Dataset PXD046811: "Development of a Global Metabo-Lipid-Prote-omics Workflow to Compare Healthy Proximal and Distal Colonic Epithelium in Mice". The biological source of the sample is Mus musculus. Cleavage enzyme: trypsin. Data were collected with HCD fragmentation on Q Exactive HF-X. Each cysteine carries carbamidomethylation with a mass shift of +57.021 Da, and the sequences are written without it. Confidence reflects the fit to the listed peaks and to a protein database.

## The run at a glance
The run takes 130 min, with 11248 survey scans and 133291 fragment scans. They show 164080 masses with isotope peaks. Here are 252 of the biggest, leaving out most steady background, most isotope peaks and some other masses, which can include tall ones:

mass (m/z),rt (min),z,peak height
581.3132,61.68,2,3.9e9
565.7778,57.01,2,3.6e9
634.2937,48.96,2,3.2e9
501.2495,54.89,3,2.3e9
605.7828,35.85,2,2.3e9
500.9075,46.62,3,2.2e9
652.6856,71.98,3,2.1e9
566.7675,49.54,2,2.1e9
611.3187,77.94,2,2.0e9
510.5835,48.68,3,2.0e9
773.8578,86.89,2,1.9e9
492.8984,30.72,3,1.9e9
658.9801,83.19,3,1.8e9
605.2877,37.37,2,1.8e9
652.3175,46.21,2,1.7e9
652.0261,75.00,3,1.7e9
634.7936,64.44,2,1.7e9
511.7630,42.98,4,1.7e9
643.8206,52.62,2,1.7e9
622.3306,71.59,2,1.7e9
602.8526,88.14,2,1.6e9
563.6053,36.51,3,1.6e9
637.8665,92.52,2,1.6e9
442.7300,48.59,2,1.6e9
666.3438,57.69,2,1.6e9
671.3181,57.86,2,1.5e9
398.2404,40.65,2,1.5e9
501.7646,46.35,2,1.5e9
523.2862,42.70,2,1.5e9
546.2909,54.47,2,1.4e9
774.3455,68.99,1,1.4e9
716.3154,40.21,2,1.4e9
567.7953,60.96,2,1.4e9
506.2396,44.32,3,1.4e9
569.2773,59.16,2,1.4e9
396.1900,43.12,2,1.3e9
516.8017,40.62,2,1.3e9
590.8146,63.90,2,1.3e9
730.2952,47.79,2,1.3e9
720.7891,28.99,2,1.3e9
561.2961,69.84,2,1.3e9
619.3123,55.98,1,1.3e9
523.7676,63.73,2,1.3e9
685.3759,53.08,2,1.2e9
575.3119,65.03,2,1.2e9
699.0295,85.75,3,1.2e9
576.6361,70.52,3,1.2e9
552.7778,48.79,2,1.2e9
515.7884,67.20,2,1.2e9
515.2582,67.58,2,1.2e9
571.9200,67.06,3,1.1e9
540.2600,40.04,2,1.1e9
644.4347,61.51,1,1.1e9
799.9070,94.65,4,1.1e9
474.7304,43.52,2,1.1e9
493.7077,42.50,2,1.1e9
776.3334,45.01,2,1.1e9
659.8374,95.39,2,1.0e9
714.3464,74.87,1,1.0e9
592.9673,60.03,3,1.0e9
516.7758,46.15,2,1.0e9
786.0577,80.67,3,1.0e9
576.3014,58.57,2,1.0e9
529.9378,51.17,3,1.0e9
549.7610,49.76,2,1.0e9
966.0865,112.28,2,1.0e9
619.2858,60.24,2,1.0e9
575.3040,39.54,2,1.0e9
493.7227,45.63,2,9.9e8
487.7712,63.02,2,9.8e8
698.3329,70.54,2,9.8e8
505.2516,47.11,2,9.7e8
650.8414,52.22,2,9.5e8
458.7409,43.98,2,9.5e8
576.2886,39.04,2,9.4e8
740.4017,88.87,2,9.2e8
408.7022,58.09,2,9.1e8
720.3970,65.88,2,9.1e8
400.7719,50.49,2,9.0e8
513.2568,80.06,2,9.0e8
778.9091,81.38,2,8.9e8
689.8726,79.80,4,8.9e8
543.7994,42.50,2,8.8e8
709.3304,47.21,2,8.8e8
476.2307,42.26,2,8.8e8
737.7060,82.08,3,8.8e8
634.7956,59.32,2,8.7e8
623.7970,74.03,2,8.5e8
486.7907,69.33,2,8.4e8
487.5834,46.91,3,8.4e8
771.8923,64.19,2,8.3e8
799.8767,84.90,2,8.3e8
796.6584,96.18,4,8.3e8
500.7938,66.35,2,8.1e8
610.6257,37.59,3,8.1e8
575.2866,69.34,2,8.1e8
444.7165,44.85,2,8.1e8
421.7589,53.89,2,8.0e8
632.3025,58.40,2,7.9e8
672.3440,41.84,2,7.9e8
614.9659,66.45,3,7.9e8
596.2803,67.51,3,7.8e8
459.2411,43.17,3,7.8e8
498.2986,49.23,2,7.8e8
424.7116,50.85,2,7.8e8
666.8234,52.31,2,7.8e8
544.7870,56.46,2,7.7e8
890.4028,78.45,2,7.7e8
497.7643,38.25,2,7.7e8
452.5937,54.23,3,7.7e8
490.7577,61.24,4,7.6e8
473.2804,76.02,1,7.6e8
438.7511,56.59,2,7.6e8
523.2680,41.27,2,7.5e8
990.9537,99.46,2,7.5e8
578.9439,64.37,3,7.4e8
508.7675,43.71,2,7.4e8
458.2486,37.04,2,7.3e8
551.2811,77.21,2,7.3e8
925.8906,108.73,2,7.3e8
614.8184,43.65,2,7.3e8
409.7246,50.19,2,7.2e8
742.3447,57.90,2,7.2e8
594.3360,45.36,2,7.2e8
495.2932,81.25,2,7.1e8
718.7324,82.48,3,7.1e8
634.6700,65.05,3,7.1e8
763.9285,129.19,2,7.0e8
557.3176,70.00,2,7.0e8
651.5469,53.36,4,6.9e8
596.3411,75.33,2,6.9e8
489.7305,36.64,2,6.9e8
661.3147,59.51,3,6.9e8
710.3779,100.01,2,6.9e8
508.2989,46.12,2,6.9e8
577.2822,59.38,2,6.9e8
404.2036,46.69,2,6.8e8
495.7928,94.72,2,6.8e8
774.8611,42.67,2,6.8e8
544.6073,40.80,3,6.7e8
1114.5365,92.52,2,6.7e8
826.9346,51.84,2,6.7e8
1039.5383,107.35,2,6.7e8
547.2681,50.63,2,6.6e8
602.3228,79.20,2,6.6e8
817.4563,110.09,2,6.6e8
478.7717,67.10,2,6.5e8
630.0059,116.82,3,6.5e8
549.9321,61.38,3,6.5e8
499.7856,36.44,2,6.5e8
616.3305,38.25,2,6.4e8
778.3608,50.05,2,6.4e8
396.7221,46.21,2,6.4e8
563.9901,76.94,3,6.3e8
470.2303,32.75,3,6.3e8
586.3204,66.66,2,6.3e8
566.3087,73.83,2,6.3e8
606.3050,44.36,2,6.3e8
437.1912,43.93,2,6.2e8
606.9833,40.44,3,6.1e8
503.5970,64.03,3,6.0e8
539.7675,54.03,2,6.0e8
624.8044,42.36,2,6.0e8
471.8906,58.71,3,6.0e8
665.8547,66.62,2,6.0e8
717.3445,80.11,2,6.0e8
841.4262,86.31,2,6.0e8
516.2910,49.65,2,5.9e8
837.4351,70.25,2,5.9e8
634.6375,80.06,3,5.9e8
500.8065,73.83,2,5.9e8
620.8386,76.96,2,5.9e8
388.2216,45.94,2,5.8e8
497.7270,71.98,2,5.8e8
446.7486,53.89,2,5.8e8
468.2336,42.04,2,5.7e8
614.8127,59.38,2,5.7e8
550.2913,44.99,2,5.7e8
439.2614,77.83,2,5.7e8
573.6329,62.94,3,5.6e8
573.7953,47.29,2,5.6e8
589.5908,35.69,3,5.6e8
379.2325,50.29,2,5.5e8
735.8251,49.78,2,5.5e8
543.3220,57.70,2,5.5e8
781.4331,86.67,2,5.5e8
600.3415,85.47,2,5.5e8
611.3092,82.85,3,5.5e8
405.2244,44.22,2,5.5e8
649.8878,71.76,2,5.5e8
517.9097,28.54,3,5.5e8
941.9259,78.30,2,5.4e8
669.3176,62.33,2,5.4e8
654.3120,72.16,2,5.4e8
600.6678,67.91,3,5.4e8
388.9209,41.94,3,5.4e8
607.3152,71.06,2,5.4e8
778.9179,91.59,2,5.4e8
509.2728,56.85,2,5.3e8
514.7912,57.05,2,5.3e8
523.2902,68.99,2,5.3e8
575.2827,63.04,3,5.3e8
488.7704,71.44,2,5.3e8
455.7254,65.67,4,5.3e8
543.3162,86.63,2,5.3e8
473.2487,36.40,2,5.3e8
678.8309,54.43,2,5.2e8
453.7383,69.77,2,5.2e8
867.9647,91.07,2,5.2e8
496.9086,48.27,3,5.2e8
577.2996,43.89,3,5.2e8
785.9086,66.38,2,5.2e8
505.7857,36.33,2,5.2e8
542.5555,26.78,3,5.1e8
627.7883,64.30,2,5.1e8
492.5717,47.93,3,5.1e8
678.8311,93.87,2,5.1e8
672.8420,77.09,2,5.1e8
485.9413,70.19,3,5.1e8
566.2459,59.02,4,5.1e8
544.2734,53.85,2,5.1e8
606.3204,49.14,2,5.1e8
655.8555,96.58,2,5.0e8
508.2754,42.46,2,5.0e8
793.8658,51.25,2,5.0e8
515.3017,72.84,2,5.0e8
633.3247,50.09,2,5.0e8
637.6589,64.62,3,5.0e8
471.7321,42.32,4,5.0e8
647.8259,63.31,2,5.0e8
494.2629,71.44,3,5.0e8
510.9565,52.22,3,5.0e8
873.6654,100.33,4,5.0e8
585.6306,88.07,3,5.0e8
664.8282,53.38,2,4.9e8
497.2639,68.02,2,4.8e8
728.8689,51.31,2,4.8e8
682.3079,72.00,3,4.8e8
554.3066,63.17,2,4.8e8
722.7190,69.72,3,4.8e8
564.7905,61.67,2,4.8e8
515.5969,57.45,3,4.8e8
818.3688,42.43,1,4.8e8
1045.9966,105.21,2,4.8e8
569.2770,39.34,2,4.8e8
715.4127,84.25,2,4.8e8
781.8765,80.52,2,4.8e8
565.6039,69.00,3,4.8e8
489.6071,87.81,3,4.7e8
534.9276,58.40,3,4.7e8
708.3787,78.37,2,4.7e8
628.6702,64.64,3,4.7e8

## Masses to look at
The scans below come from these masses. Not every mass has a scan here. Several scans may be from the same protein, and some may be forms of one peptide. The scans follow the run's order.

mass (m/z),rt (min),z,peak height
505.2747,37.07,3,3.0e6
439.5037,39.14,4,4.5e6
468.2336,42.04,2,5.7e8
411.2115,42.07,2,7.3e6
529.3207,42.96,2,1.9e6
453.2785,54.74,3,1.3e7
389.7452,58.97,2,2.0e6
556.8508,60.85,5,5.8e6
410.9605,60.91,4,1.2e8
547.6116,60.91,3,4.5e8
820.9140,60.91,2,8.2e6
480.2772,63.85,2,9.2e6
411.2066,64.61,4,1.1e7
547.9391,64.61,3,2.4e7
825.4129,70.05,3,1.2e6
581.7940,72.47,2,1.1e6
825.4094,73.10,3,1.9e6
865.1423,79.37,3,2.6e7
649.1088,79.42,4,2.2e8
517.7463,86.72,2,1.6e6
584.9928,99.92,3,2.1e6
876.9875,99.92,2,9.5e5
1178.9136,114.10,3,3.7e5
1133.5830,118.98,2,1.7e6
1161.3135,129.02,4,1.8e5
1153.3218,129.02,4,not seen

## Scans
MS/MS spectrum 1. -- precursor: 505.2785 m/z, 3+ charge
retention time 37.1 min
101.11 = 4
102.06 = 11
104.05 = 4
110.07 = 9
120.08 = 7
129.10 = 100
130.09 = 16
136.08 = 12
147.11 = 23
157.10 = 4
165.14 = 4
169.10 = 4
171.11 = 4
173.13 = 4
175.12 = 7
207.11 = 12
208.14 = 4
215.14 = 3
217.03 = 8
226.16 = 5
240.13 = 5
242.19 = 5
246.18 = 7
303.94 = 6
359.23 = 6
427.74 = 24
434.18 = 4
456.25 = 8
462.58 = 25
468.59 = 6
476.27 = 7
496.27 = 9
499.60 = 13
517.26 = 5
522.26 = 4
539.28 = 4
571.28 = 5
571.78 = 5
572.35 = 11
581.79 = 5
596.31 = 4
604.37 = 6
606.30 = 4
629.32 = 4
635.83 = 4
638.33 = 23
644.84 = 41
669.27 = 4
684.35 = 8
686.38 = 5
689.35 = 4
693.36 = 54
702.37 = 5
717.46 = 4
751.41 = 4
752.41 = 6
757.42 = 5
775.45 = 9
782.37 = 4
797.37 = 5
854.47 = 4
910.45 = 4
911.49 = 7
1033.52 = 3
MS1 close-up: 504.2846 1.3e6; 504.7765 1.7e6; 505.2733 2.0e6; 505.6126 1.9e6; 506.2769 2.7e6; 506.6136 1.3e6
Candidate: KPPTDEELKETVK - 0.90
Assignments: 147.11 (y1+) | 246.18 (y2+) | 476.27 (y4+) | 604.37 (y5+) | 717.46 (y6+) | 359.23 (y6++) | 596.31 (y10++) | 644.84 (y11++) | 693.36 (y12++) | 462.58 (y12+++) | 226.16 (b2+) | 539.28 (b5+) | 797.37 (b7+) | 910.45 (b8+) | 684.35 (b12++) | 129.10 (y1-H2O+) | 130.09 (y1-NH3+) | 635.83 (y11-H2O++) | 208.14 (b2-H2O+) | 522.26 (b5-NH3+) | 101.11 (a1+) | 499.60 (parent-NH3+++) | 669.27 (int. PPTDEE) | 102.06 (immonium E)

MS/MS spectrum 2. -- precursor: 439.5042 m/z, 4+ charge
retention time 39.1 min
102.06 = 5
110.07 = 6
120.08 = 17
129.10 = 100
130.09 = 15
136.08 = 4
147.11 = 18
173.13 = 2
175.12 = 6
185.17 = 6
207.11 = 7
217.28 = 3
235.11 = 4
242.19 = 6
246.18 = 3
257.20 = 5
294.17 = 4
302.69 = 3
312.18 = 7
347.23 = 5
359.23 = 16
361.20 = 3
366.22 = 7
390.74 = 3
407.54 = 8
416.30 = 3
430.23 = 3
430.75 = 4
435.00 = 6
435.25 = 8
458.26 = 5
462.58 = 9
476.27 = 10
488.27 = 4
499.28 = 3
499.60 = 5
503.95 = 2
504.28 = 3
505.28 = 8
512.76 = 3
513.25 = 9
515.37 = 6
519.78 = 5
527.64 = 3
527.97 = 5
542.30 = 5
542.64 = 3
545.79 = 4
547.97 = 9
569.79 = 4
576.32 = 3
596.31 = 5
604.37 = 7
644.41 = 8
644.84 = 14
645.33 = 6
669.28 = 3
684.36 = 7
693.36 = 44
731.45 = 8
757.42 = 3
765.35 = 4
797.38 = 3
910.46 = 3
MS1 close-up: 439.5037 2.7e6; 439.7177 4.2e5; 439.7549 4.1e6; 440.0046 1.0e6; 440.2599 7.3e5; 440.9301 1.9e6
Against scan 1, this peptide measures about 241.17 Da heavier. Shared peaks include that scan's y2+, y4+, y5+, y6++, y10++, y11++, y12++ and y12+++.
Candidate: LKKPPTDEELKETVK - 0.99
Assignments: 147.11 (y1+) | 246.18 (y2+) | 347.23 (y3+) | 476.27 (y4+) | 604.37 (y5+) | 302.69 (y5++) | 359.23 (y6++) | 488.27 (y8++) | 545.79 (y9++) | 596.31 (y10++) | 644.84 (y11++) | 693.36 (y12++) | 462.58 (y12+++) | 757.42 (y13++) | 505.28 (y13+++) | 547.97 (y14+++) | 242.19 (b2+) | 390.74 (b7++) | 519.78 (b9++) | 576.32 (b10++) | 503.95 (b13+++) | 129.10 (y1-H2O+) | 130.09 (y1-NH3+) | 458.26 (y4-H2O+) | 294.17 (y5-NH3++) | 684.36 (y12-H2O++) | 435.00 (parent-H2O++++) | 435.25 (parent-NH3++++) | 257.20 (int. KK) | 102.06 (immonium E) | 504.28 (b13+++ iso1)

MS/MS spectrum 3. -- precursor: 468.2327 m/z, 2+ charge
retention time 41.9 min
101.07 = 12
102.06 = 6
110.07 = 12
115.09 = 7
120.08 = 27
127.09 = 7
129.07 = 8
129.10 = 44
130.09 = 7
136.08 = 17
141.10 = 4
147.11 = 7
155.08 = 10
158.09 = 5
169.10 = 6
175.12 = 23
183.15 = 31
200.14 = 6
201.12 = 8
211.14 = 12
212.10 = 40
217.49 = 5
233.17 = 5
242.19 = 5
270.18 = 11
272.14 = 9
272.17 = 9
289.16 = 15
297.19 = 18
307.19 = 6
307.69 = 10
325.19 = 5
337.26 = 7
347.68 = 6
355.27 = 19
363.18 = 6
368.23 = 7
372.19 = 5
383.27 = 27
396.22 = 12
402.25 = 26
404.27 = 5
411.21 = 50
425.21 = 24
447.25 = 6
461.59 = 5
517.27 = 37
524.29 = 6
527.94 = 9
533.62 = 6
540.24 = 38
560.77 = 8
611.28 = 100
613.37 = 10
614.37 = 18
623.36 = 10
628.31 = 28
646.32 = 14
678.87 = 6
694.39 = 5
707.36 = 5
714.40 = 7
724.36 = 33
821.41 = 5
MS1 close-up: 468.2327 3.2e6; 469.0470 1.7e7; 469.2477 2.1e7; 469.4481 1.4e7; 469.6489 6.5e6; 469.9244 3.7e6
Candidate: GGPLADSYR - 0.99
Assignments: 175.12 (y1+) | 425.21 (y3+) | 540.24 (y4+) | 611.28 (y5+) | 724.36 (y6+) | 821.41 (y7+) | 411.21 (y7++) | 212.10 (b3+) | 325.19 (b4+) | 396.22 (b5+) | 158.09 (y1-NH3+) | 297.19 (a4+) | 368.23 (a5+) | 136.08 (immonium Y)

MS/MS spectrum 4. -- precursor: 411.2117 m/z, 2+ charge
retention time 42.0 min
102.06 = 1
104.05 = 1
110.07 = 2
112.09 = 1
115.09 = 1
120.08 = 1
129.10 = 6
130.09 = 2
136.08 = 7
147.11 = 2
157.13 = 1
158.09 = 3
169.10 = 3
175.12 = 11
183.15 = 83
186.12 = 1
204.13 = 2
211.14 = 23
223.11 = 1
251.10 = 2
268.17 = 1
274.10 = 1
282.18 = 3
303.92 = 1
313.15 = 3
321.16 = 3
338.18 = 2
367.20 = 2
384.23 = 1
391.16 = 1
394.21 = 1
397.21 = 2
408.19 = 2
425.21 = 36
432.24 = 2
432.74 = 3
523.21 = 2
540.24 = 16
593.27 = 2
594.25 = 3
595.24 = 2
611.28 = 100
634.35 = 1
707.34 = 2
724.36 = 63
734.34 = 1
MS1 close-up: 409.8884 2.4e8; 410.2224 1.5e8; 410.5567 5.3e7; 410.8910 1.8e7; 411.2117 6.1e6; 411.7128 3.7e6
Relative to scan 3, this peptide measures about 114.04 Da lighter. The two peak together, so the shorter may have broken off the longer in the ion source. The peaks in common include scan 3's y1+, y3+, y4+, y5+ and y6+. Moved by the same mass: that scan's b4+ to 211.14 (b2+ here), b5+ to 282.18 (b3+ here).
Candidate: PLADSYR - 0.99
Assignments: 175.12 (y1+) | 338.18 (y2+) | 425.21 (y3+) | 540.24 (y4+) | 611.28 (y5+) | 724.36 (y6+) | 211.14 (b2+) | 282.18 (b3+) | 397.21 (b4+) | 158.09 (y1-NH3+) | 321.16 (y2-NH3+) | 408.19 (y3-NH3+) | 593.27 (y5-H2O+) | 594.25 (y5-NH3+) | 707.34 (y6-NH3+) | 183.15 (a2+) | 223.11 (int. SY-CO) | 251.10 (int. SY) | 274.10 (int. ADS) | 112.09 (immonium R-NH3) | 136.08 (immonium Y)

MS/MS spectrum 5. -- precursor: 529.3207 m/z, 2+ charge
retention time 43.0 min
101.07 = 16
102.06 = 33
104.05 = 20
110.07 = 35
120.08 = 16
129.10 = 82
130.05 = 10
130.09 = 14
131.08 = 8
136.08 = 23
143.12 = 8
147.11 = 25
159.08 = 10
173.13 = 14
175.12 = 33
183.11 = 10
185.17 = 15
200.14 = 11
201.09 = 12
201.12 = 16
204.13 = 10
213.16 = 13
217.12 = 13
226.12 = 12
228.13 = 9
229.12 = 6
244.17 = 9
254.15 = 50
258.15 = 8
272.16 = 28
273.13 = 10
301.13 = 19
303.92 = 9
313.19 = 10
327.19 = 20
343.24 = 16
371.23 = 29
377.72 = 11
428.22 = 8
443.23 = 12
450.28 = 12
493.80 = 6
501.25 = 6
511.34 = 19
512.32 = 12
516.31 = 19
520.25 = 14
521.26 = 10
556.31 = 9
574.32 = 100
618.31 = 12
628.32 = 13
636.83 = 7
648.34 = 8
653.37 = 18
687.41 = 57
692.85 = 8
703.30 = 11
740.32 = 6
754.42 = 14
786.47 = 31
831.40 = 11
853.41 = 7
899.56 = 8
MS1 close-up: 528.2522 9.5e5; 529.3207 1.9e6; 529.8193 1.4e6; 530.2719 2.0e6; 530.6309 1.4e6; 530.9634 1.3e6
Candidate: ASLVIPSKDK - 0.90
Assignments: 147.11 (y1+) | 574.32 (y5+) | 687.41 (y6+) | 786.47 (y7+) | 899.56 (y8+) | 450.28 (y8++) | 493.80 (y9++) | 159.08 (b2+) | 272.16 (b3+) | 371.23 (b4+) | 129.10 (y1-H2O+) | 130.09 (y1-NH3+) | 556.31 (y5-H2O+) | 254.15 (b3-H2O+) | 131.08 (a2+) | 244.17 (a3+) | 343.24 (a4+) | 313.19 (int. PSK) | 428.22 (int. PSKD)

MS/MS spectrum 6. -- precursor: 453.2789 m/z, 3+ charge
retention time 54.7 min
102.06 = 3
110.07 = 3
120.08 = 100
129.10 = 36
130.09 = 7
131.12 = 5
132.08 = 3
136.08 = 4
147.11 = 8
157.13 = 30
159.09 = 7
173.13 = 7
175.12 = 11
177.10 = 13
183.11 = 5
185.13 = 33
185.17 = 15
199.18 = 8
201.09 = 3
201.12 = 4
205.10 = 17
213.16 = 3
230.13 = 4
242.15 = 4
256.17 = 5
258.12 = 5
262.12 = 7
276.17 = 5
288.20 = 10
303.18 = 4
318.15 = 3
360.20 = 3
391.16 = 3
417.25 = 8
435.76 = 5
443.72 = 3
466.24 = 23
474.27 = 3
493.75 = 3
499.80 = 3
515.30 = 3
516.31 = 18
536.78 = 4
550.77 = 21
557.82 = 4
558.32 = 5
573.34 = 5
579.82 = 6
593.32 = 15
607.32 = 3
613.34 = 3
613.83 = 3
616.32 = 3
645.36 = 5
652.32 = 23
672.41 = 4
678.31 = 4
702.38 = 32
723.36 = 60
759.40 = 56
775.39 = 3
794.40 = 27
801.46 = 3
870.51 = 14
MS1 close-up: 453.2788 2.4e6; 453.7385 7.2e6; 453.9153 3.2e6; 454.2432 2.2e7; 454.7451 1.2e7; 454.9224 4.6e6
Candidate: VIFKPTVVQQAK - 0.99
Assignments: 147.11 (y1+) | 474.27 (y4+) | 573.34 (y5+) | 672.41 (y6+) | 870.51 (y8+) | 435.76 (y8++) | 499.80 (y9++) | 213.16 (b2+) | 129.10 (y1-H2O+) | 130.09 (y1-NH3+) | 201.12 (y2-NH3+) | 185.17 (a2+) | 120.08 (immonium F)
Likely also present: LAAWYQR [z=2] - 175.12 (y1+) | 185.13 (b2+) | 256.17 (b3+) | 303.18 (y2+) | 466.24 (y3+) | 652.32 (y4+) | 723.36 (y5+) | 794.40 (y6+)

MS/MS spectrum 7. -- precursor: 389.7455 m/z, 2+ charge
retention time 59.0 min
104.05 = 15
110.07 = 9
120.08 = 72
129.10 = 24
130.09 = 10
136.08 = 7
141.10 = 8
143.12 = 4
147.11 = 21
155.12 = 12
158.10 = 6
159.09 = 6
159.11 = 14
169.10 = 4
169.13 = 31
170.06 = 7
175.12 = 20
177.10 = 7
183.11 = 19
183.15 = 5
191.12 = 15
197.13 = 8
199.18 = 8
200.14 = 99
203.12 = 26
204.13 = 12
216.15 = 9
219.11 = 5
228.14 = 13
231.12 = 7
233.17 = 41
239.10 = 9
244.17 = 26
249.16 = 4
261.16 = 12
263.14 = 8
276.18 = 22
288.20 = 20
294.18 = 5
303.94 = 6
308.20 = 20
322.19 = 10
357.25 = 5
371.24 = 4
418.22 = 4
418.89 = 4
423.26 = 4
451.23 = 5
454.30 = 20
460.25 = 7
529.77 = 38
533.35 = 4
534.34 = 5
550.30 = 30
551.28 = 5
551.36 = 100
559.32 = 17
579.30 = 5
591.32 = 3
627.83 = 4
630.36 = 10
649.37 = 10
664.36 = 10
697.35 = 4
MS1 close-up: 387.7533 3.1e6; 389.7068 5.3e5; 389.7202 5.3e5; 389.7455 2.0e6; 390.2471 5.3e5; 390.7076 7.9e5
Candidate: NLPPLPK - 0.99
Assignments: 147.11 (y1+) | 244.17 (y2+) | 357.25 (y3+) | 454.30 (y4+) | 551.36 (y5+) | 276.18 (y5++) | 228.14 (b2+) | 129.10 (y1-H2O+) | 130.09 (y1-NH3+) | 200.14 (a2+) | 308.20 (int. LPP)

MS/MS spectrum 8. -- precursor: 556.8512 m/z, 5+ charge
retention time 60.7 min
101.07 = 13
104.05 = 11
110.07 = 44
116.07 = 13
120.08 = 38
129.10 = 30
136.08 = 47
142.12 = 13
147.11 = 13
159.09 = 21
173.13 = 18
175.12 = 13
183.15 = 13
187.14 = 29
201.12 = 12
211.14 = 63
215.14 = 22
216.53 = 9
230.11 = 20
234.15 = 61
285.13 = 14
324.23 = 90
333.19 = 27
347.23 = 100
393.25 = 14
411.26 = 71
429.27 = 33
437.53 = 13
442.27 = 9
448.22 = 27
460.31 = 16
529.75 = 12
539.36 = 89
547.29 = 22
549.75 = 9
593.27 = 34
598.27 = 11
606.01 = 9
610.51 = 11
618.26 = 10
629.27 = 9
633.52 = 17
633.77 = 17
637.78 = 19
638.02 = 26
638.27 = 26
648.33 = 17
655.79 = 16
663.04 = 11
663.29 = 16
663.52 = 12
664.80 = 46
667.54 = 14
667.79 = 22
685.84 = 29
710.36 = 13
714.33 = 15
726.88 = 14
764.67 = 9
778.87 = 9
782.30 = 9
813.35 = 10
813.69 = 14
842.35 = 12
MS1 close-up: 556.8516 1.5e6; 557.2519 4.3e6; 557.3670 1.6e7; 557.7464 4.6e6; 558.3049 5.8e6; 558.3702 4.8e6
Candidate: LTQFHFHWGNSN[+0.9840]DHGSEHTVDGTR - 0.40 or LTQFHFHWGN[+0.9840]SNDHGSEHTVDGTR - 0.30 or LTQFHFHWGNSNDHGSEHTVDGTR isolated at M+1 - 0.10
Assignments under the best match: 175.12 (y1+) | 333.19 (y3+) | 448.22 (y4+) | 547.29 (y5+) | 648.33 (y6+) | 529.75 (y10++) | 598.27 (y11++) | 655.79 (y12++) | 437.53 (y12+++) | 842.35 (y16++) | 813.35 (y21+++) | 215.14 (b2+) | 187.14 (a2+) | 101.07 (immonium Q) | 110.07 (immonium H) | 120.08 (immonium F) | 159.09 (immonium W)

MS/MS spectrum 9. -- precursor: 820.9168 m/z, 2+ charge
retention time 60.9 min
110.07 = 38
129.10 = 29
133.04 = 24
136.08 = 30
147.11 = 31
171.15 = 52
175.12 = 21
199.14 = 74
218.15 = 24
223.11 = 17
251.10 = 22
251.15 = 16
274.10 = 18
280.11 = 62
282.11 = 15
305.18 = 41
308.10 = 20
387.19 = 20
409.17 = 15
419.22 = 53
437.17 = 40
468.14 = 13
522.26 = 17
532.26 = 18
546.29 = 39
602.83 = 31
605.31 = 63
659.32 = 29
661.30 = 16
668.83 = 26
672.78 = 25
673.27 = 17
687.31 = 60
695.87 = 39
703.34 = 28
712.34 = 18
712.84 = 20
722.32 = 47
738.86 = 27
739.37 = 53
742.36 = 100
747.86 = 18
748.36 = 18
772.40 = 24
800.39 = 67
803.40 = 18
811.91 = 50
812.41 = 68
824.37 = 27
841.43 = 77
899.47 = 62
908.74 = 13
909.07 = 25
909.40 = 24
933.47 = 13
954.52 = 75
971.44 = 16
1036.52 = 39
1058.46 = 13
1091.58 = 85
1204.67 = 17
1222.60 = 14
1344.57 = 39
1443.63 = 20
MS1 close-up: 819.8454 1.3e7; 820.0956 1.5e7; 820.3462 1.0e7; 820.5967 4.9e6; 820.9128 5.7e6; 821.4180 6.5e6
Candidate: YSGELHLVHWNSAK - 0.99
Assignments: 147.11 (y1+) | 218.15 (y2+) | 305.18 (y3+) | 419.22 (y4+) | 605.31 (y5+) | 742.36 (y6+) | 841.43 (y7+) | 954.52 (y8+) | 1091.58 (y9+) | 546.29 (y9++) | 1204.67 (y10+) | 602.83 (y10++) | 695.87 (y12++) | 251.10 (b2+) | 437.17 (b4+) | 687.31 (b6+) | 800.39 (b7+) | 899.47 (b8+) | 1036.52 (b9+) | 1222.60 (b10+) | 668.83 (b11++) | 712.34 (b12++) | 747.86 (b13++) | 129.10 (y1-H2O+) | 703.34 (b12-H2O++) | 738.86 (b13-H2O++) | 223.11 (a2+) | 409.17 (a4+) | 659.32 (a6+) | 772.40 (a7+) | 811.91 (parent-H2O++) | 812.41 (parent-NH3++) | 251.15 (int. LH) | 274.10 (int. SGE) | 387.19 (int. SGEL) | 110.07 (immonium H) | 136.08 (immonium Y) | 712.84 (b12++ iso1) | 748.36 (b13++ iso1)

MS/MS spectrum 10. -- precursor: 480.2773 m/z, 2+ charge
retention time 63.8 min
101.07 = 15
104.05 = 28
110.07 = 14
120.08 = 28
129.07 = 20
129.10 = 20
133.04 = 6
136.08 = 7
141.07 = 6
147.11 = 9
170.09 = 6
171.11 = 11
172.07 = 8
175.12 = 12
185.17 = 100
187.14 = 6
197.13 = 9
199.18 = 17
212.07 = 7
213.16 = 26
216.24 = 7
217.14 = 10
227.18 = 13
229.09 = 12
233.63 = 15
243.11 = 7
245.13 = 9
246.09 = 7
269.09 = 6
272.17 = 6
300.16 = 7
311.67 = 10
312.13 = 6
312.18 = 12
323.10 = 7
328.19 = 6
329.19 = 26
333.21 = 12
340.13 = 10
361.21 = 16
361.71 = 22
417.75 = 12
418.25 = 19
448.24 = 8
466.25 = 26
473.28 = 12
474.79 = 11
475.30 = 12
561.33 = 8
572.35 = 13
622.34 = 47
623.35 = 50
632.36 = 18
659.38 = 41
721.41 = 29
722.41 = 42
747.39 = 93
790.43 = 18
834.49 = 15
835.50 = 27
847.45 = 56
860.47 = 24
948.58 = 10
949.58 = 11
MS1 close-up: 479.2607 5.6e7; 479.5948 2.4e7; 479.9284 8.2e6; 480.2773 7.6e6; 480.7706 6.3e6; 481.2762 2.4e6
Candidate: VLDALN[+0.9840]SVK - 0.99
Assignments: 147.11 (y1+) | 333.21 (y3+) | 448.24 (y4+) | 561.33 (y5+) | 632.36 (y6+) | 747.39 (y7+) | 860.47 (y8+) | 213.16 (b2+) | 328.19 (b3+) | 129.10 (y1-H2O+) | 185.17 (a2+) | 300.16 (int. LDA)

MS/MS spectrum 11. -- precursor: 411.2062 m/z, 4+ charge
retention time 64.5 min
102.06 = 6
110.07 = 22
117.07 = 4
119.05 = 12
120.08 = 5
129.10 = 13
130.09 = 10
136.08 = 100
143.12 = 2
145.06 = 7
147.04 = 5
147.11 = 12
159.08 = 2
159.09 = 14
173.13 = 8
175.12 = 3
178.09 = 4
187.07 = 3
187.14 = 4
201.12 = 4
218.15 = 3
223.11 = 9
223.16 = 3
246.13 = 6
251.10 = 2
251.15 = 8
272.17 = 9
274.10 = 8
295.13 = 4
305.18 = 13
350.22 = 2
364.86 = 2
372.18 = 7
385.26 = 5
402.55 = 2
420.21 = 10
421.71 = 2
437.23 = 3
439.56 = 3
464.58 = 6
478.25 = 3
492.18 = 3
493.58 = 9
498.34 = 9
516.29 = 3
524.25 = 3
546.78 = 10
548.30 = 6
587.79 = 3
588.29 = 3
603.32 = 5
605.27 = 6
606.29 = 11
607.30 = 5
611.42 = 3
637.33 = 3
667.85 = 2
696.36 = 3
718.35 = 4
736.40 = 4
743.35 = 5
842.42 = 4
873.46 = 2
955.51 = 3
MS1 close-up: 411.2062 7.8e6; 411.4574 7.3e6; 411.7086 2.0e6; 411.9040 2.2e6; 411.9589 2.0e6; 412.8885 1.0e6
Relative to scan 9, the neutral mass is about 0.98 Da heavier. Shared peaks include that scan's b2+, y1+, y2+ and y3+. Moved by the same mass: that scan's y4+ to 420.21, y5+ to 606.29, y6+ to 743.35, y7+ to 842.42, y8+ to 955.51.
Candidate: YSGELHLVHWN[+0.9840]SAK - 0.99
Assignments: 147.11 (y1+) | 218.15 (y2+) | 305.18 (y3+) | 420.21 (y4+) | 606.29 (y5+) | 743.35 (y6+) | 372.18 (y6++) | 842.42 (y7+) | 421.71 (y7++) | 955.51 (y8+) | 478.25 (y8++) | 546.78 (y9++) | 364.86 (y9+++) | 603.32 (y10++) | 402.55 (y10+++) | 667.85 (y11++) | 696.36 (y12++) | 464.58 (y12+++) | 493.58 (y13+++) | 251.10 (b2+) | 129.10 (y1-H2O+) | 130.09 (y1-NH3+) | 201.12 (y2-NH3+) | 295.13 (y5-NH3++) | 223.11 (a2+) | 117.07 (int. SG-CO) | 145.06 (int. SG) | 159.08 (int. SA) | 187.07 (int. GE) | 223.16 (int. LH-CO) | 251.15 (int. LH) | 350.22 (int. HLV) | 102.06 (immonium E) | 110.07 (immonium H) | 136.08 (immonium Y) | 159.09 (immonium W)

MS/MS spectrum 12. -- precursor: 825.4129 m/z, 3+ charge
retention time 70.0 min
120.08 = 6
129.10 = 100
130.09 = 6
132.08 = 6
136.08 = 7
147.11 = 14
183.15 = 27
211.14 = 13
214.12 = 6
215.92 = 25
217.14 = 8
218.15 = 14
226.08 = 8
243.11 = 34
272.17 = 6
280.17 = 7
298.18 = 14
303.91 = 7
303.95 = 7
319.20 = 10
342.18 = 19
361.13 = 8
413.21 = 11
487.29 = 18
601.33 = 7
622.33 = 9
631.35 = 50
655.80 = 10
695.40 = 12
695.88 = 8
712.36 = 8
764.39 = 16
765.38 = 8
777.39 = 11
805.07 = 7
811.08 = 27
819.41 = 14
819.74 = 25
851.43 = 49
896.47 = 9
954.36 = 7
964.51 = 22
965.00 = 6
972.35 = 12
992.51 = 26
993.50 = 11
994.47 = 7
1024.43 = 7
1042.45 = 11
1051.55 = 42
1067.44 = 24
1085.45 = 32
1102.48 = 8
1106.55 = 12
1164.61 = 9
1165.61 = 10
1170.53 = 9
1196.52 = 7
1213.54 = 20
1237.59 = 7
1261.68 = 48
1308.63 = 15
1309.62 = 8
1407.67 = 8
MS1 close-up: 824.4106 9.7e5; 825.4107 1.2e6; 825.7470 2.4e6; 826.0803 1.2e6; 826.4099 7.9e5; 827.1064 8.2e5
Candidate: [+43.0058]-TSEANHDSSLKPLSISYNPATAK - 0.65
Assignments: 147.11 (y1+) | 218.15 (y2+) | 319.20 (y3+) | 487.29 (y5+) | 601.33 (y6+) | 764.39 (y7+) | 851.43 (y8+) | 964.51 (y9+) | 1051.55 (y10+) | 1164.61 (y11+) | 1261.68 (y12+) | 631.35 (y12++) | 695.40 (y13++) | 896.47 (y17++) | 965.00 (y18++) | 1165.61 (y22++) | 777.39 (y22+++) | 361.13 (b3+) | 972.35 (b9+) | 1085.45 (b10+) | 1213.54 (b11+) | 655.80 (b12++) | 712.36 (b13++) | 994.47 (b18++) | 129.10 (y1-H2O+) | 130.09 (y1-NH3+) | 622.33 (y12-H2O++) | 954.36 (b9-H2O+) | 1067.44 (b10-H2O+) | 1196.52 (b11-NH3+) | 819.41 (parent-H2O+++) | 819.74 (parent-NH3+++) | 183.15 (int. PL-CO) | 211.14 (int. PL) | 280.17 (int. PLS-H2O) | 298.18 (int. PLS) | 136.08 (immonium Y)

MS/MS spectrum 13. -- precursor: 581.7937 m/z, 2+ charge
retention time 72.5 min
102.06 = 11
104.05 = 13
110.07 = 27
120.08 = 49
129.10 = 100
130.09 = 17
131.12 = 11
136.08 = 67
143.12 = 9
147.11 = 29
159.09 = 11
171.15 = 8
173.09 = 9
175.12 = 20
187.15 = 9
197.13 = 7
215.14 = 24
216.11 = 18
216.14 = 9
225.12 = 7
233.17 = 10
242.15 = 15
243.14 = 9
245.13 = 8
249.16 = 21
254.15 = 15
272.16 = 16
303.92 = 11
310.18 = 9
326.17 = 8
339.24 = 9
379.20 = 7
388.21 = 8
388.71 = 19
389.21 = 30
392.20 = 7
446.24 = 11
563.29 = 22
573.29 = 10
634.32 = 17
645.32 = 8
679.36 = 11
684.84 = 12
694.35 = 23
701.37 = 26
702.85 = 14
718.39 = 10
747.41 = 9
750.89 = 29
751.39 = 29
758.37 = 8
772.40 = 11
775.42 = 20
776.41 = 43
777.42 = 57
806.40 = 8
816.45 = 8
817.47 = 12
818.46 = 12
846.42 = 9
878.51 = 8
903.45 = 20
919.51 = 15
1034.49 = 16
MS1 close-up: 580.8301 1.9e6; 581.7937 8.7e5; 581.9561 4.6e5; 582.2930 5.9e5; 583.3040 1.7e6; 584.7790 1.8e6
Candidate: KMMAPFFYK - 0.99
Assignments: 147.11 (y1+) | 310.18 (y2+) | 701.37 (y5+) | 772.40 (y6+) | 903.45 (y7+) | 1034.49 (y8+) | 129.10 (y1-H2O+) | 130.09 (y1-NH3+) | 392.20 (int. PFF) | 104.05 (immonium M) | 120.08 (immonium F) | 136.08 (immonium Y)

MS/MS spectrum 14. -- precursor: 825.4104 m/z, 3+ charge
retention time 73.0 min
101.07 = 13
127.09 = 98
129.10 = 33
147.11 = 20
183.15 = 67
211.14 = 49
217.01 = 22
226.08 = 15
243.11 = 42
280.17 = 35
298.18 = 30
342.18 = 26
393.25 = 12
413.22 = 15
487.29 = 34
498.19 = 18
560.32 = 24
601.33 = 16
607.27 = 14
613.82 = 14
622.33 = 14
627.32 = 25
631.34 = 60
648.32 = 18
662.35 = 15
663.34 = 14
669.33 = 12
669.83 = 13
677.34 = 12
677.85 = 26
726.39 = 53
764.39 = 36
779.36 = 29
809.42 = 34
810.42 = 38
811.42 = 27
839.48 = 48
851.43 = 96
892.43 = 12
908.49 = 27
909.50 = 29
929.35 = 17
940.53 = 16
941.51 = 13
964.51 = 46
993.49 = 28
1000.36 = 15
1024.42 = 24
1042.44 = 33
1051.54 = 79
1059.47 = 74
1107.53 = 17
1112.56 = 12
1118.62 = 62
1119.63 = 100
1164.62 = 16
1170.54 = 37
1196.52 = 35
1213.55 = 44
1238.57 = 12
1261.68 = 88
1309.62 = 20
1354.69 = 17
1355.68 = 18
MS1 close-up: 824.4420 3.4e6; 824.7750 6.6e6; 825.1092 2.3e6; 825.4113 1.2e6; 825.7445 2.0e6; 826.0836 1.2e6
Candidate: TSEANHDSSLK[+43.0058]PLSISYNPATAK - 0.90
Assignments: 147.11 (y1+) | 487.29 (y5+) | 601.33 (y6+) | 764.39 (y7+) | 851.43 (y8+) | 964.51 (y9+) | 1051.54 (y10+) | 1164.62 (y11+) | 1261.68 (y12+) | 631.34 (y12++) | 929.35 (b9+) | 1042.44 (b10+) | 1213.55 (b11+) | 129.10 (y1-H2O+) | 622.33 (y12-H2O++) | 1024.42 (b10-H2O+) | 1196.52 (b11-NH3+) | 280.17 (int. PLS-H2O) | 298.18 (int. PLS)

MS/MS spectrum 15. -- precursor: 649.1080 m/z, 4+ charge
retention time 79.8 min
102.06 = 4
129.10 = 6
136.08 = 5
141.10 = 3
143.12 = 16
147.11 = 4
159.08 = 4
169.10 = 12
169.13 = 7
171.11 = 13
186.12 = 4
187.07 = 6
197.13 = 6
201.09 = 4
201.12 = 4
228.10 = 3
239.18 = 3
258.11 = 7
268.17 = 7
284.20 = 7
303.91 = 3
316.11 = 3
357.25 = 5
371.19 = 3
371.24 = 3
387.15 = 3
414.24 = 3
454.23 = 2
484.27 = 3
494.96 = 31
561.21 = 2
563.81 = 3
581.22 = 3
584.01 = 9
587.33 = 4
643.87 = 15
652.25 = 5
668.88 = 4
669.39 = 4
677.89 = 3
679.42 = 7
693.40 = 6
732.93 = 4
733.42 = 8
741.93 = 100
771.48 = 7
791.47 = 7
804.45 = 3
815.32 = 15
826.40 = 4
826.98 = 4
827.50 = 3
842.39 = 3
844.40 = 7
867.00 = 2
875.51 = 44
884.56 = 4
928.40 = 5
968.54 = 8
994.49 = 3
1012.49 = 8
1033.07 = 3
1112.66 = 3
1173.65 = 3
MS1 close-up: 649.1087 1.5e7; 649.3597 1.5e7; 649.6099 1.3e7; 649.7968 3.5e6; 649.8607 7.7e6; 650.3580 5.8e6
Candidate: GLLSSAEGEPAVPVLSNHRPPQPLK - 0.99
Assignments: 147.11 (y1+) | 357.25 (y3+) | 679.42 (y6+) | 1173.65 (y10+) | 587.33 (y10++) | 643.87 (y11++) | 693.40 (y12++) | 741.93 (y13++) | 494.96 (y13+++) | 791.47 (y14++) | 826.98 (y15++) | 875.51 (y16++) | 584.01 (y16+++) | 968.54 (y18++) | 1033.07 (y19++) | 171.11 (b2+) | 284.20 (b3+) | 844.40 (b9+) | 1012.49 (b11+) | 129.10 (y1-H2O+) | 732.93 (y13-H2O++) | 733.42 (y13-NH3++) | 867.00 (y16-NH3++) | 826.40 (b9-H2O+) | 994.49 (b11-H2O+) | 143.12 (a2+) | 141.10 (int. PA-CO) | 159.08 (int. SA) | 169.10 (int. PA) | 169.13 (int. VP-CO) | 187.07 (int. EG) | 197.13 (int. VP) | 201.09 (int. AE) | 201.12 (int. LS) | 258.11 (int. AEG) | 268.17 (int. PAV) | 316.11 (int. EGE) | 387.15 (int. AEGE) | 102.06 (immonium E)
Likely also present: GKDLIGVQNLLK [z=2] - 186.12 (b2+) | 414.24 (b4+) | 771.48 (y7+) | 884.56 (y8+) | 1112.66 (y10+)

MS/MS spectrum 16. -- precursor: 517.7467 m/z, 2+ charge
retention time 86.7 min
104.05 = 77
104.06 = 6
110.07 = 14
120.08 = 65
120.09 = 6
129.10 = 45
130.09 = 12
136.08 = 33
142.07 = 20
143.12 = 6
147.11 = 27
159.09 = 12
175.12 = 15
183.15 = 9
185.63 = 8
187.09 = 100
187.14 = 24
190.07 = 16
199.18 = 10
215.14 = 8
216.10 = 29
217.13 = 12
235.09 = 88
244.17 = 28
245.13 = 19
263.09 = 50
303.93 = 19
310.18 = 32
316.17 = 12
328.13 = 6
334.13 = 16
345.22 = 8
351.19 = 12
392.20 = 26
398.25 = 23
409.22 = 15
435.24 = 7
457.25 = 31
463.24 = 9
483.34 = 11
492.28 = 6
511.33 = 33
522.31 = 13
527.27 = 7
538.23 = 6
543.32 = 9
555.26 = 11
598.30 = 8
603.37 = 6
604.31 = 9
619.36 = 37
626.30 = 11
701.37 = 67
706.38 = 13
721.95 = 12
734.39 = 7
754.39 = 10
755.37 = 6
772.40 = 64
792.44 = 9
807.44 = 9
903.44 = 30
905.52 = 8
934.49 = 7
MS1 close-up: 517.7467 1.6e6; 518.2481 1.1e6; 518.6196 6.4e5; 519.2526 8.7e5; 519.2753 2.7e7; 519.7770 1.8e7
Against scan 13, this peptide measures about 128.09 Da lighter. The peaks in common include scan 13's y1+, y2+, y5+, y6+ and y7+.
Candidate: MMAPFFYK - 0.99
Assignments: 147.11 (y1+) | 310.18 (y2+) | 457.25 (y3+) | 604.31 (y4+) | 701.37 (y5+) | 351.19 (y5++) | 772.40 (y6+) | 903.44 (y7+) | 263.09 (b2+) | 334.13 (b3+) | 129.10 (y1-H2O+) | 130.09 (y1-NH3+) | 755.37 (y6-NH3+) | 235.09 (a2+) | 217.13 (int. PF-CO) | 245.13 (int. PF) | 316.17 (int. APF) | 392.20 (int. PFF) | 463.24 (int. APFF) | 555.26 (int. PFFY) | 104.05 (immonium M) | 120.08 (immonium F) | 136.08 (immonium Y)

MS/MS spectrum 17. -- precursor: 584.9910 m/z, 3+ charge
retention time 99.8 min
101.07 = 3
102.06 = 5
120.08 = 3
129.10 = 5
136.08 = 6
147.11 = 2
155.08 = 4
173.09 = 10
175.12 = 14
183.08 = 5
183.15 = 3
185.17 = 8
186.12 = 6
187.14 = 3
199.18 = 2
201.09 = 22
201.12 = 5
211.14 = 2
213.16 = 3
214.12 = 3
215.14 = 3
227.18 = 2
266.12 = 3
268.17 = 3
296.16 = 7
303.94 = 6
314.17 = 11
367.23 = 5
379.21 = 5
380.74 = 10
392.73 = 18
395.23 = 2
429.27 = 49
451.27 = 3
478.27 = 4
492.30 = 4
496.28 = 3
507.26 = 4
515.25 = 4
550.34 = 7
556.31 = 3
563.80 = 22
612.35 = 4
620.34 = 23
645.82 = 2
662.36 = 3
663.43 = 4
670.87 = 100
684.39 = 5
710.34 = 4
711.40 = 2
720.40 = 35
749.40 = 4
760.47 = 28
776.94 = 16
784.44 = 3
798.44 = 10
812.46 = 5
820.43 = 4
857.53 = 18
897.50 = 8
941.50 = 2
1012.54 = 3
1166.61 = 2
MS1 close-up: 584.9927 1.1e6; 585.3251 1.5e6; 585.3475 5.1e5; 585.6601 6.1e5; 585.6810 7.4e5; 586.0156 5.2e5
Candidate: EALVTILNDLRPQDR - 0.99
Assignments: 175.12 (y1+) | 515.25 (y4+) | 784.44 (y6+) | 392.73 (y6++) | 507.26 (y8++) | 563.80 (y9++) | 620.34 (y10++) | 670.87 (y11++) | 720.40 (y12++) | 776.94 (y13++) | 812.46 (y14++) | 201.09 (b2+) | 314.17 (b3+) | 662.36 (y11-NH3++) | 711.40 (y12-H2O++) | 183.08 (b2-H2O+) | 296.16 (b3-H2O+) | 395.23 (b4-H2O+) | 496.28 (b5-H2O+) | 102.06 (a1+) | 173.09 (a2+) | 185.17 (int. LV-CO) | 187.14 (int. TI-CO) | 199.18 (int. IL-CO) | 201.12 (int. VT) | 213.16 (int. LV) | 215.14 (int. TI) | 227.18 (int. IL) | 101.07 (immonium Q)
Likely also present: HQILEQAVEDYAETVHQLSK [z=4] - 147.11 (y1+) | 266.12 (b2+) | 379.21 (b3+) | 492.30 (b4+) | 612.35 (y5+) | 749.40 (b6+) | 820.43 (b7+) | 1012.54 (y9+)

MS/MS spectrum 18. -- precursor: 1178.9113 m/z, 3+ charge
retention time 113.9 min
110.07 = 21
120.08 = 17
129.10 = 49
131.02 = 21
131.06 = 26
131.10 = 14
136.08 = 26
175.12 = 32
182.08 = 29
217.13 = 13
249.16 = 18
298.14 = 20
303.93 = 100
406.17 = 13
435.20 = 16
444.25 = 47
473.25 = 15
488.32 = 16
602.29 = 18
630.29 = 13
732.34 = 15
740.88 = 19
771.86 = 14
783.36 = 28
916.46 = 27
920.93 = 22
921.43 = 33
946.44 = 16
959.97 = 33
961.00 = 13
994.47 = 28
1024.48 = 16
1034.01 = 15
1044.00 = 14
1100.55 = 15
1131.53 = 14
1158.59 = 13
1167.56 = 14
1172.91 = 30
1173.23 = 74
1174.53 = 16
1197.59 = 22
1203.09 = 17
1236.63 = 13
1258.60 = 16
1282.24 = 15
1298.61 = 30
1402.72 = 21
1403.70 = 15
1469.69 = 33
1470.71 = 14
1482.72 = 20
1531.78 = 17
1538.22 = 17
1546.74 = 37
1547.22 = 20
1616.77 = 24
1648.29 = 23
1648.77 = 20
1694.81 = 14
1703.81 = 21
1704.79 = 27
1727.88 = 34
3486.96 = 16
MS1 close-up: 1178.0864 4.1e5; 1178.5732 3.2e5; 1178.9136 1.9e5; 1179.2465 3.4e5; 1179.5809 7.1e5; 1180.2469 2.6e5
Candidate: KLSDQCTGLQGFLVFHSFGGGTGSGFTSLLMER - 0.90
Assignments: 175.12 (y1+) | 435.20 (y3+) | 1197.59 (y11+) | 1469.69 (y15+) | 1616.77 (y16+) | 1703.81 (y17+) | 920.93 (y18++) | 994.47 (y19++) | 1044.00 (y20++) | 1100.55 (y21++) | 444.25 (b4+) | 732.34 (b6+) | 1131.53 (b10+) | 916.46 (b16++) | 959.97 (b17++) | 1694.81 (y32-H2O++) | 1172.91 (parent-H2O+++) | 1173.23 (parent-NH3+++) | 110.07 (immonium H) | 120.08 (immonium F) | 921.43 (y18++ iso1)

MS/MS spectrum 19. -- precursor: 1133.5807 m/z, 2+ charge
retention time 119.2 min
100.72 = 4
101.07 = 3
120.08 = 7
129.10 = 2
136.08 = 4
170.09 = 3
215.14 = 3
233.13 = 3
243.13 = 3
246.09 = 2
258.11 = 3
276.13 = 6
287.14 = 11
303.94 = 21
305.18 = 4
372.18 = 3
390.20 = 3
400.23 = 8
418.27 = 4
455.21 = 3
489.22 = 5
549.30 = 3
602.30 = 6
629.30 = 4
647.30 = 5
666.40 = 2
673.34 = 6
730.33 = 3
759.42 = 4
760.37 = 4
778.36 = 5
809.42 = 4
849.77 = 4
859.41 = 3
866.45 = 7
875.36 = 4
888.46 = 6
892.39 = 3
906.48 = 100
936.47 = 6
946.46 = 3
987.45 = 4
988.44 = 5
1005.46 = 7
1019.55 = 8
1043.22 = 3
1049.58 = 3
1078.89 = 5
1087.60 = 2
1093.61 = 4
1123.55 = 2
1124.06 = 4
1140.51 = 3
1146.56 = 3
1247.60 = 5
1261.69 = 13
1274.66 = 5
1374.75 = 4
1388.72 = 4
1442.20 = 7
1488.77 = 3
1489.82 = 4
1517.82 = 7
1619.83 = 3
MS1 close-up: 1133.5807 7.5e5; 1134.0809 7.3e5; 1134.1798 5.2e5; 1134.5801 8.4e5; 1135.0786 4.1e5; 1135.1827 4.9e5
Candidate: ELFQEMNIELIPPYMIASK - 0.99
Assignments: 305.18 (y3+) | 418.27 (y4+) | 549.30 (y5+) | 809.42 (y7+) | 906.48 (y8+) | 1019.55 (y9+) | 1261.69 (y11+) | 1374.75 (y12+) | 1619.83 (y14+) | 243.13 (b2+) | 390.20 (b3+) | 647.30 (b5+) | 778.36 (b6+) | 892.39 (b7+) | 1005.46 (b8+) | 1247.60 (b10+) | 129.10 (y1-H2O+) | 888.46 (y8-H2O+) | 866.45 (y15-NH3++) | 372.18 (b3-H2O+) | 629.30 (b5-H2O+) | 875.36 (b7-NH3+) | 987.45 (b8-H2O+) | 988.44 (b8-NH3+) | 215.14 (a2+) | 246.09 (int. MN) | 276.13 (int. FQ) | 489.22 (int. PPYM) | 602.30 (int. PPYMI) | 673.34 (int. PPYMIA) | 101.07 (immonium Q) | 120.08 (immonium F) | 136.08 (immonium Y)

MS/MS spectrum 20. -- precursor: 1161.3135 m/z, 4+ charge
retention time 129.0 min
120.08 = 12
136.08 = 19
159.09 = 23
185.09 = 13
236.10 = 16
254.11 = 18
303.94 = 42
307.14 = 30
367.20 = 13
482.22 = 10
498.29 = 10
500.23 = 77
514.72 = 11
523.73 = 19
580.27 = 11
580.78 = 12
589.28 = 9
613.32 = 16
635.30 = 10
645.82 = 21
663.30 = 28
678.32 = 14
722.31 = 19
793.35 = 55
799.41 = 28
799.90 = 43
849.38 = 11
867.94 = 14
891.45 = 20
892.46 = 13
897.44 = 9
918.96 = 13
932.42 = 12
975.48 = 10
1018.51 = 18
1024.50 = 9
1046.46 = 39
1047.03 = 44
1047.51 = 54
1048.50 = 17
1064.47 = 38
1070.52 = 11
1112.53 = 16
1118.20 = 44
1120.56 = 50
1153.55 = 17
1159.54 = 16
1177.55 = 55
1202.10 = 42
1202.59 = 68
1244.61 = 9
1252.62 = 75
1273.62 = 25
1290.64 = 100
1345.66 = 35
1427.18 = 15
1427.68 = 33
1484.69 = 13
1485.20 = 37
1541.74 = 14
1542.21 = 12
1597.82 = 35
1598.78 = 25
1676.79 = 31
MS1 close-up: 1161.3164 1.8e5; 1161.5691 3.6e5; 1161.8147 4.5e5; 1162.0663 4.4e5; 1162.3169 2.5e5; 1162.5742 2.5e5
Candidate: APFTNFDPSSLLPSSLDYWTYFGSLTHPPLHESVTW[+31.9898]VICK - 0.35
Assignments: 307.14 (y2+) | 1024.50 (y8+) | 1153.55 (y9+) | 645.82 (y10++) | 1597.82 (y13+) | 799.41 (y13++) | 867.94 (y14++) | 1018.51 (y17++) | 1047.03 (y18++) | 1120.56 (y19++) | 1202.10 (y20++) | 1252.62 (y21++) | 1345.66 (y22++) | 897.44 (y22+++) | 1427.18 (y23++) | 1484.69 (y24++) | 1118.20 (y28+++) | 678.32 (b6+) | 793.35 (b7+) | 1064.47 (b10+) | 1177.55 (b11+) | 1290.64 (b12+) | 1676.79 (b30++) | 1046.46 (b10-H2O+) | 1159.54 (b11-H2O+) | 1273.62 (b12-NH3+) | 185.09 (int. PS) | 498.29 (int. PSSLL) | 500.23 (int. PSSLD) | 663.30 (int. PSSLDY) | 722.31 (int. PFTNFD) | 120.08 (immonium F) | 136.08 (immonium Y) | 159.09 (immonium W) | 799.90 (y13++ iso1) | 1202.59 (y20++ iso1) | 1427.68 (y23++ iso1) | 1485.20 (y24++ iso1)

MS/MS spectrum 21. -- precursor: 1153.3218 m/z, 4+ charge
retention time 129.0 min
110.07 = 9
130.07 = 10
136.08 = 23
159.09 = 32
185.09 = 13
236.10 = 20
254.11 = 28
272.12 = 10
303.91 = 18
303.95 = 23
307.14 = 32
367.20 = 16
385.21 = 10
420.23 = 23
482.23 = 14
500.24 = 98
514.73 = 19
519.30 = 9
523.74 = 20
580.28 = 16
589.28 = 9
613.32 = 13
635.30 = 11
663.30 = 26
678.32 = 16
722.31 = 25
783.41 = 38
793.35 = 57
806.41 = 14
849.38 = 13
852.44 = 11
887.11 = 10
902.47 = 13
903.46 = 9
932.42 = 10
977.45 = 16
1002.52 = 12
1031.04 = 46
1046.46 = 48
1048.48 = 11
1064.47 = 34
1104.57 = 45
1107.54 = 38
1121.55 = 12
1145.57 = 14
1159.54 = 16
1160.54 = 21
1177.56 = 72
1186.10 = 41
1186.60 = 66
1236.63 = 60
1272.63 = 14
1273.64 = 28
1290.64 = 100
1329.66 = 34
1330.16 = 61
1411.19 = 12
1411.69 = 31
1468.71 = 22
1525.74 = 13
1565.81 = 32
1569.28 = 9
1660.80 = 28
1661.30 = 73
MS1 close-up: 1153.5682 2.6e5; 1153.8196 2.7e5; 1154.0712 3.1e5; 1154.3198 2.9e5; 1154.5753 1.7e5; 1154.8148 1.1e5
Candidate: APFTNFDPSSLLPSSLDYWTYFGSLTHPPLHESVTWVICK - 0.99
Assignments: 307.14 (y2+) | 420.23 (y3+) | 519.30 (y4+) | 1121.55 (y9+) | 1565.81 (y13+) | 783.41 (y13++) | 902.47 (y15++) | 1002.52 (y17++) | 1031.04 (y18++) | 1104.57 (y19++) | 1186.10 (y20++) | 1236.63 (y21++) | 1329.66 (y22++) | 1411.19 (y23++) | 1468.71 (y24++) | 1660.80 (y28++) | 1107.54 (y28+++) | 678.32 (b6+) | 793.35 (b7+) | 1064.47 (b10+) | 1177.56 (b11+) | 1290.64 (b12+) | 1046.46 (b10-H2O+) | 1159.54 (b11-H2O+) | 1160.54 (b11-NH3+) | 1272.63 (b12-H2O+) | 185.09 (int. PS) | 254.11 (int. PSS-H2O) | 272.12 (int. PSS) | 385.21 (int. PSSL) | 500.24 (int. PSSLD) | 663.30 (int. PSSLDY) | 722.31 (int. PFTNFD) | 110.07 (immonium H) | 136.08 (immonium Y) | 159.09 (immonium W) | 1186.60 (y20++ iso1) | 1330.16 (y22++ iso1) | 1411.69 (y23++ iso1) | 1661.30 (y28++ iso1)

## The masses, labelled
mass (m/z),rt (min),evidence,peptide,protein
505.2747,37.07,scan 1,KPPTDEELKETVK,Dek
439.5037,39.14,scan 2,LKKPPTDEELKETVK,Dek
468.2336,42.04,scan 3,GGPLADSYR,Ca1
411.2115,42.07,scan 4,PLADSYR,Ca1
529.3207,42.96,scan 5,ASLVIPSKDK,Itih5
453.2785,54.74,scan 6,VIFKPTVVQQAK,Itih5
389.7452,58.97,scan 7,NLPPLPK,Itih5
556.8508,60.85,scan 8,LTQFHFHWGNSN[+0.9840]DHGSEHTVDGTR (only a guess),"Ca1, if the peptide is right"
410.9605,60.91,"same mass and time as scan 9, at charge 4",YSGELHLVHWNSAK,Ca1
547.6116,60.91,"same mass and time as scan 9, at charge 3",YSGELHLVHWNSAK,Ca1
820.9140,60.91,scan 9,YSGELHLVHWNSAK,Ca1
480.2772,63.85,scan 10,VLDALN[+0.9840]SVK,Ca1
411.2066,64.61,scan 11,YSGELHLVHWN[+0.9840]SAK,Ca1
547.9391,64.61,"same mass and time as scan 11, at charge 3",YSGELHLVHWN[+0.9840]SAK,Ca1
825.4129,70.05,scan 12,[+43.0058]-TSEANHDSSLKPLSISYNPATAK (uncertain),"Ca1, if the peptide is right"
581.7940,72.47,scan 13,KMMAPFFYK,Serping1
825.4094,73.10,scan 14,TSEANHDSSLK[+43.0058]PLSISYNPATAK,Ca1
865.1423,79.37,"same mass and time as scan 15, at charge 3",GLLSSAEGEPAVPVLSNHRPPQPLK,Ca1
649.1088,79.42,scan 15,GLLSSAEGEPAVPVLSNHRPPQPLK,Ca1
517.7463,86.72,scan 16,MMAPFFYK,Serping1
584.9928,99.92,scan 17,EALVTILNDLRPQDR,Itih5
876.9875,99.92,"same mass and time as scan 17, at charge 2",EALVTILNDLRPQDR,Itih5
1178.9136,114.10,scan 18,KLSDQCTGLQGFLVFHSFGGGTGSGFTSLLMER,Tuba4a
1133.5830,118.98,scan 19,ELFQEMNIELIPPYMIASK,Actl6a
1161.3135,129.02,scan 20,APFTNFDPSSLLPSSLDYWTYFGSLTHPPLHESVTW[+31.9898]VICK (only a guess),"Ca1, if the peptide is right"
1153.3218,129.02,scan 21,APFTNFDPSSLLPSSLDYWTYFGSLTHPPLHESVTWVICK,Ca1

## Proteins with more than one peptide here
- Scans 1 and 2: 2 peptides of Protein DEK (Dek, Q7TNV0). These scans cover residues 321-335 of its 380 residues.
- Scans 3, 4, 9, 10, 11, 14, 15 and 21: 7 peptides of Carbonic anhydrase 1 (Ca1, P13634). These scans cover residues 36-58, 82-90, 115-128, 161-169, 175-214 and 229-253 of its 261 residues. Scans 8, 12 and 20 may belong here too.
- Scans 5, 6, 7 and 17: 4 peptides of Inter-alpha-trypsin inhibitor heavy chain H5 (Itih5, Q8BJD1). These scans cover residues 143-152, 237-248, 288-294 and 316-330 of its 952 residues.
- Scans 13 and 16: 2 peptides of Plasma protease C1 inhibitor (Serping1, P97290). These scans cover residues 312-320 of its 504 residues.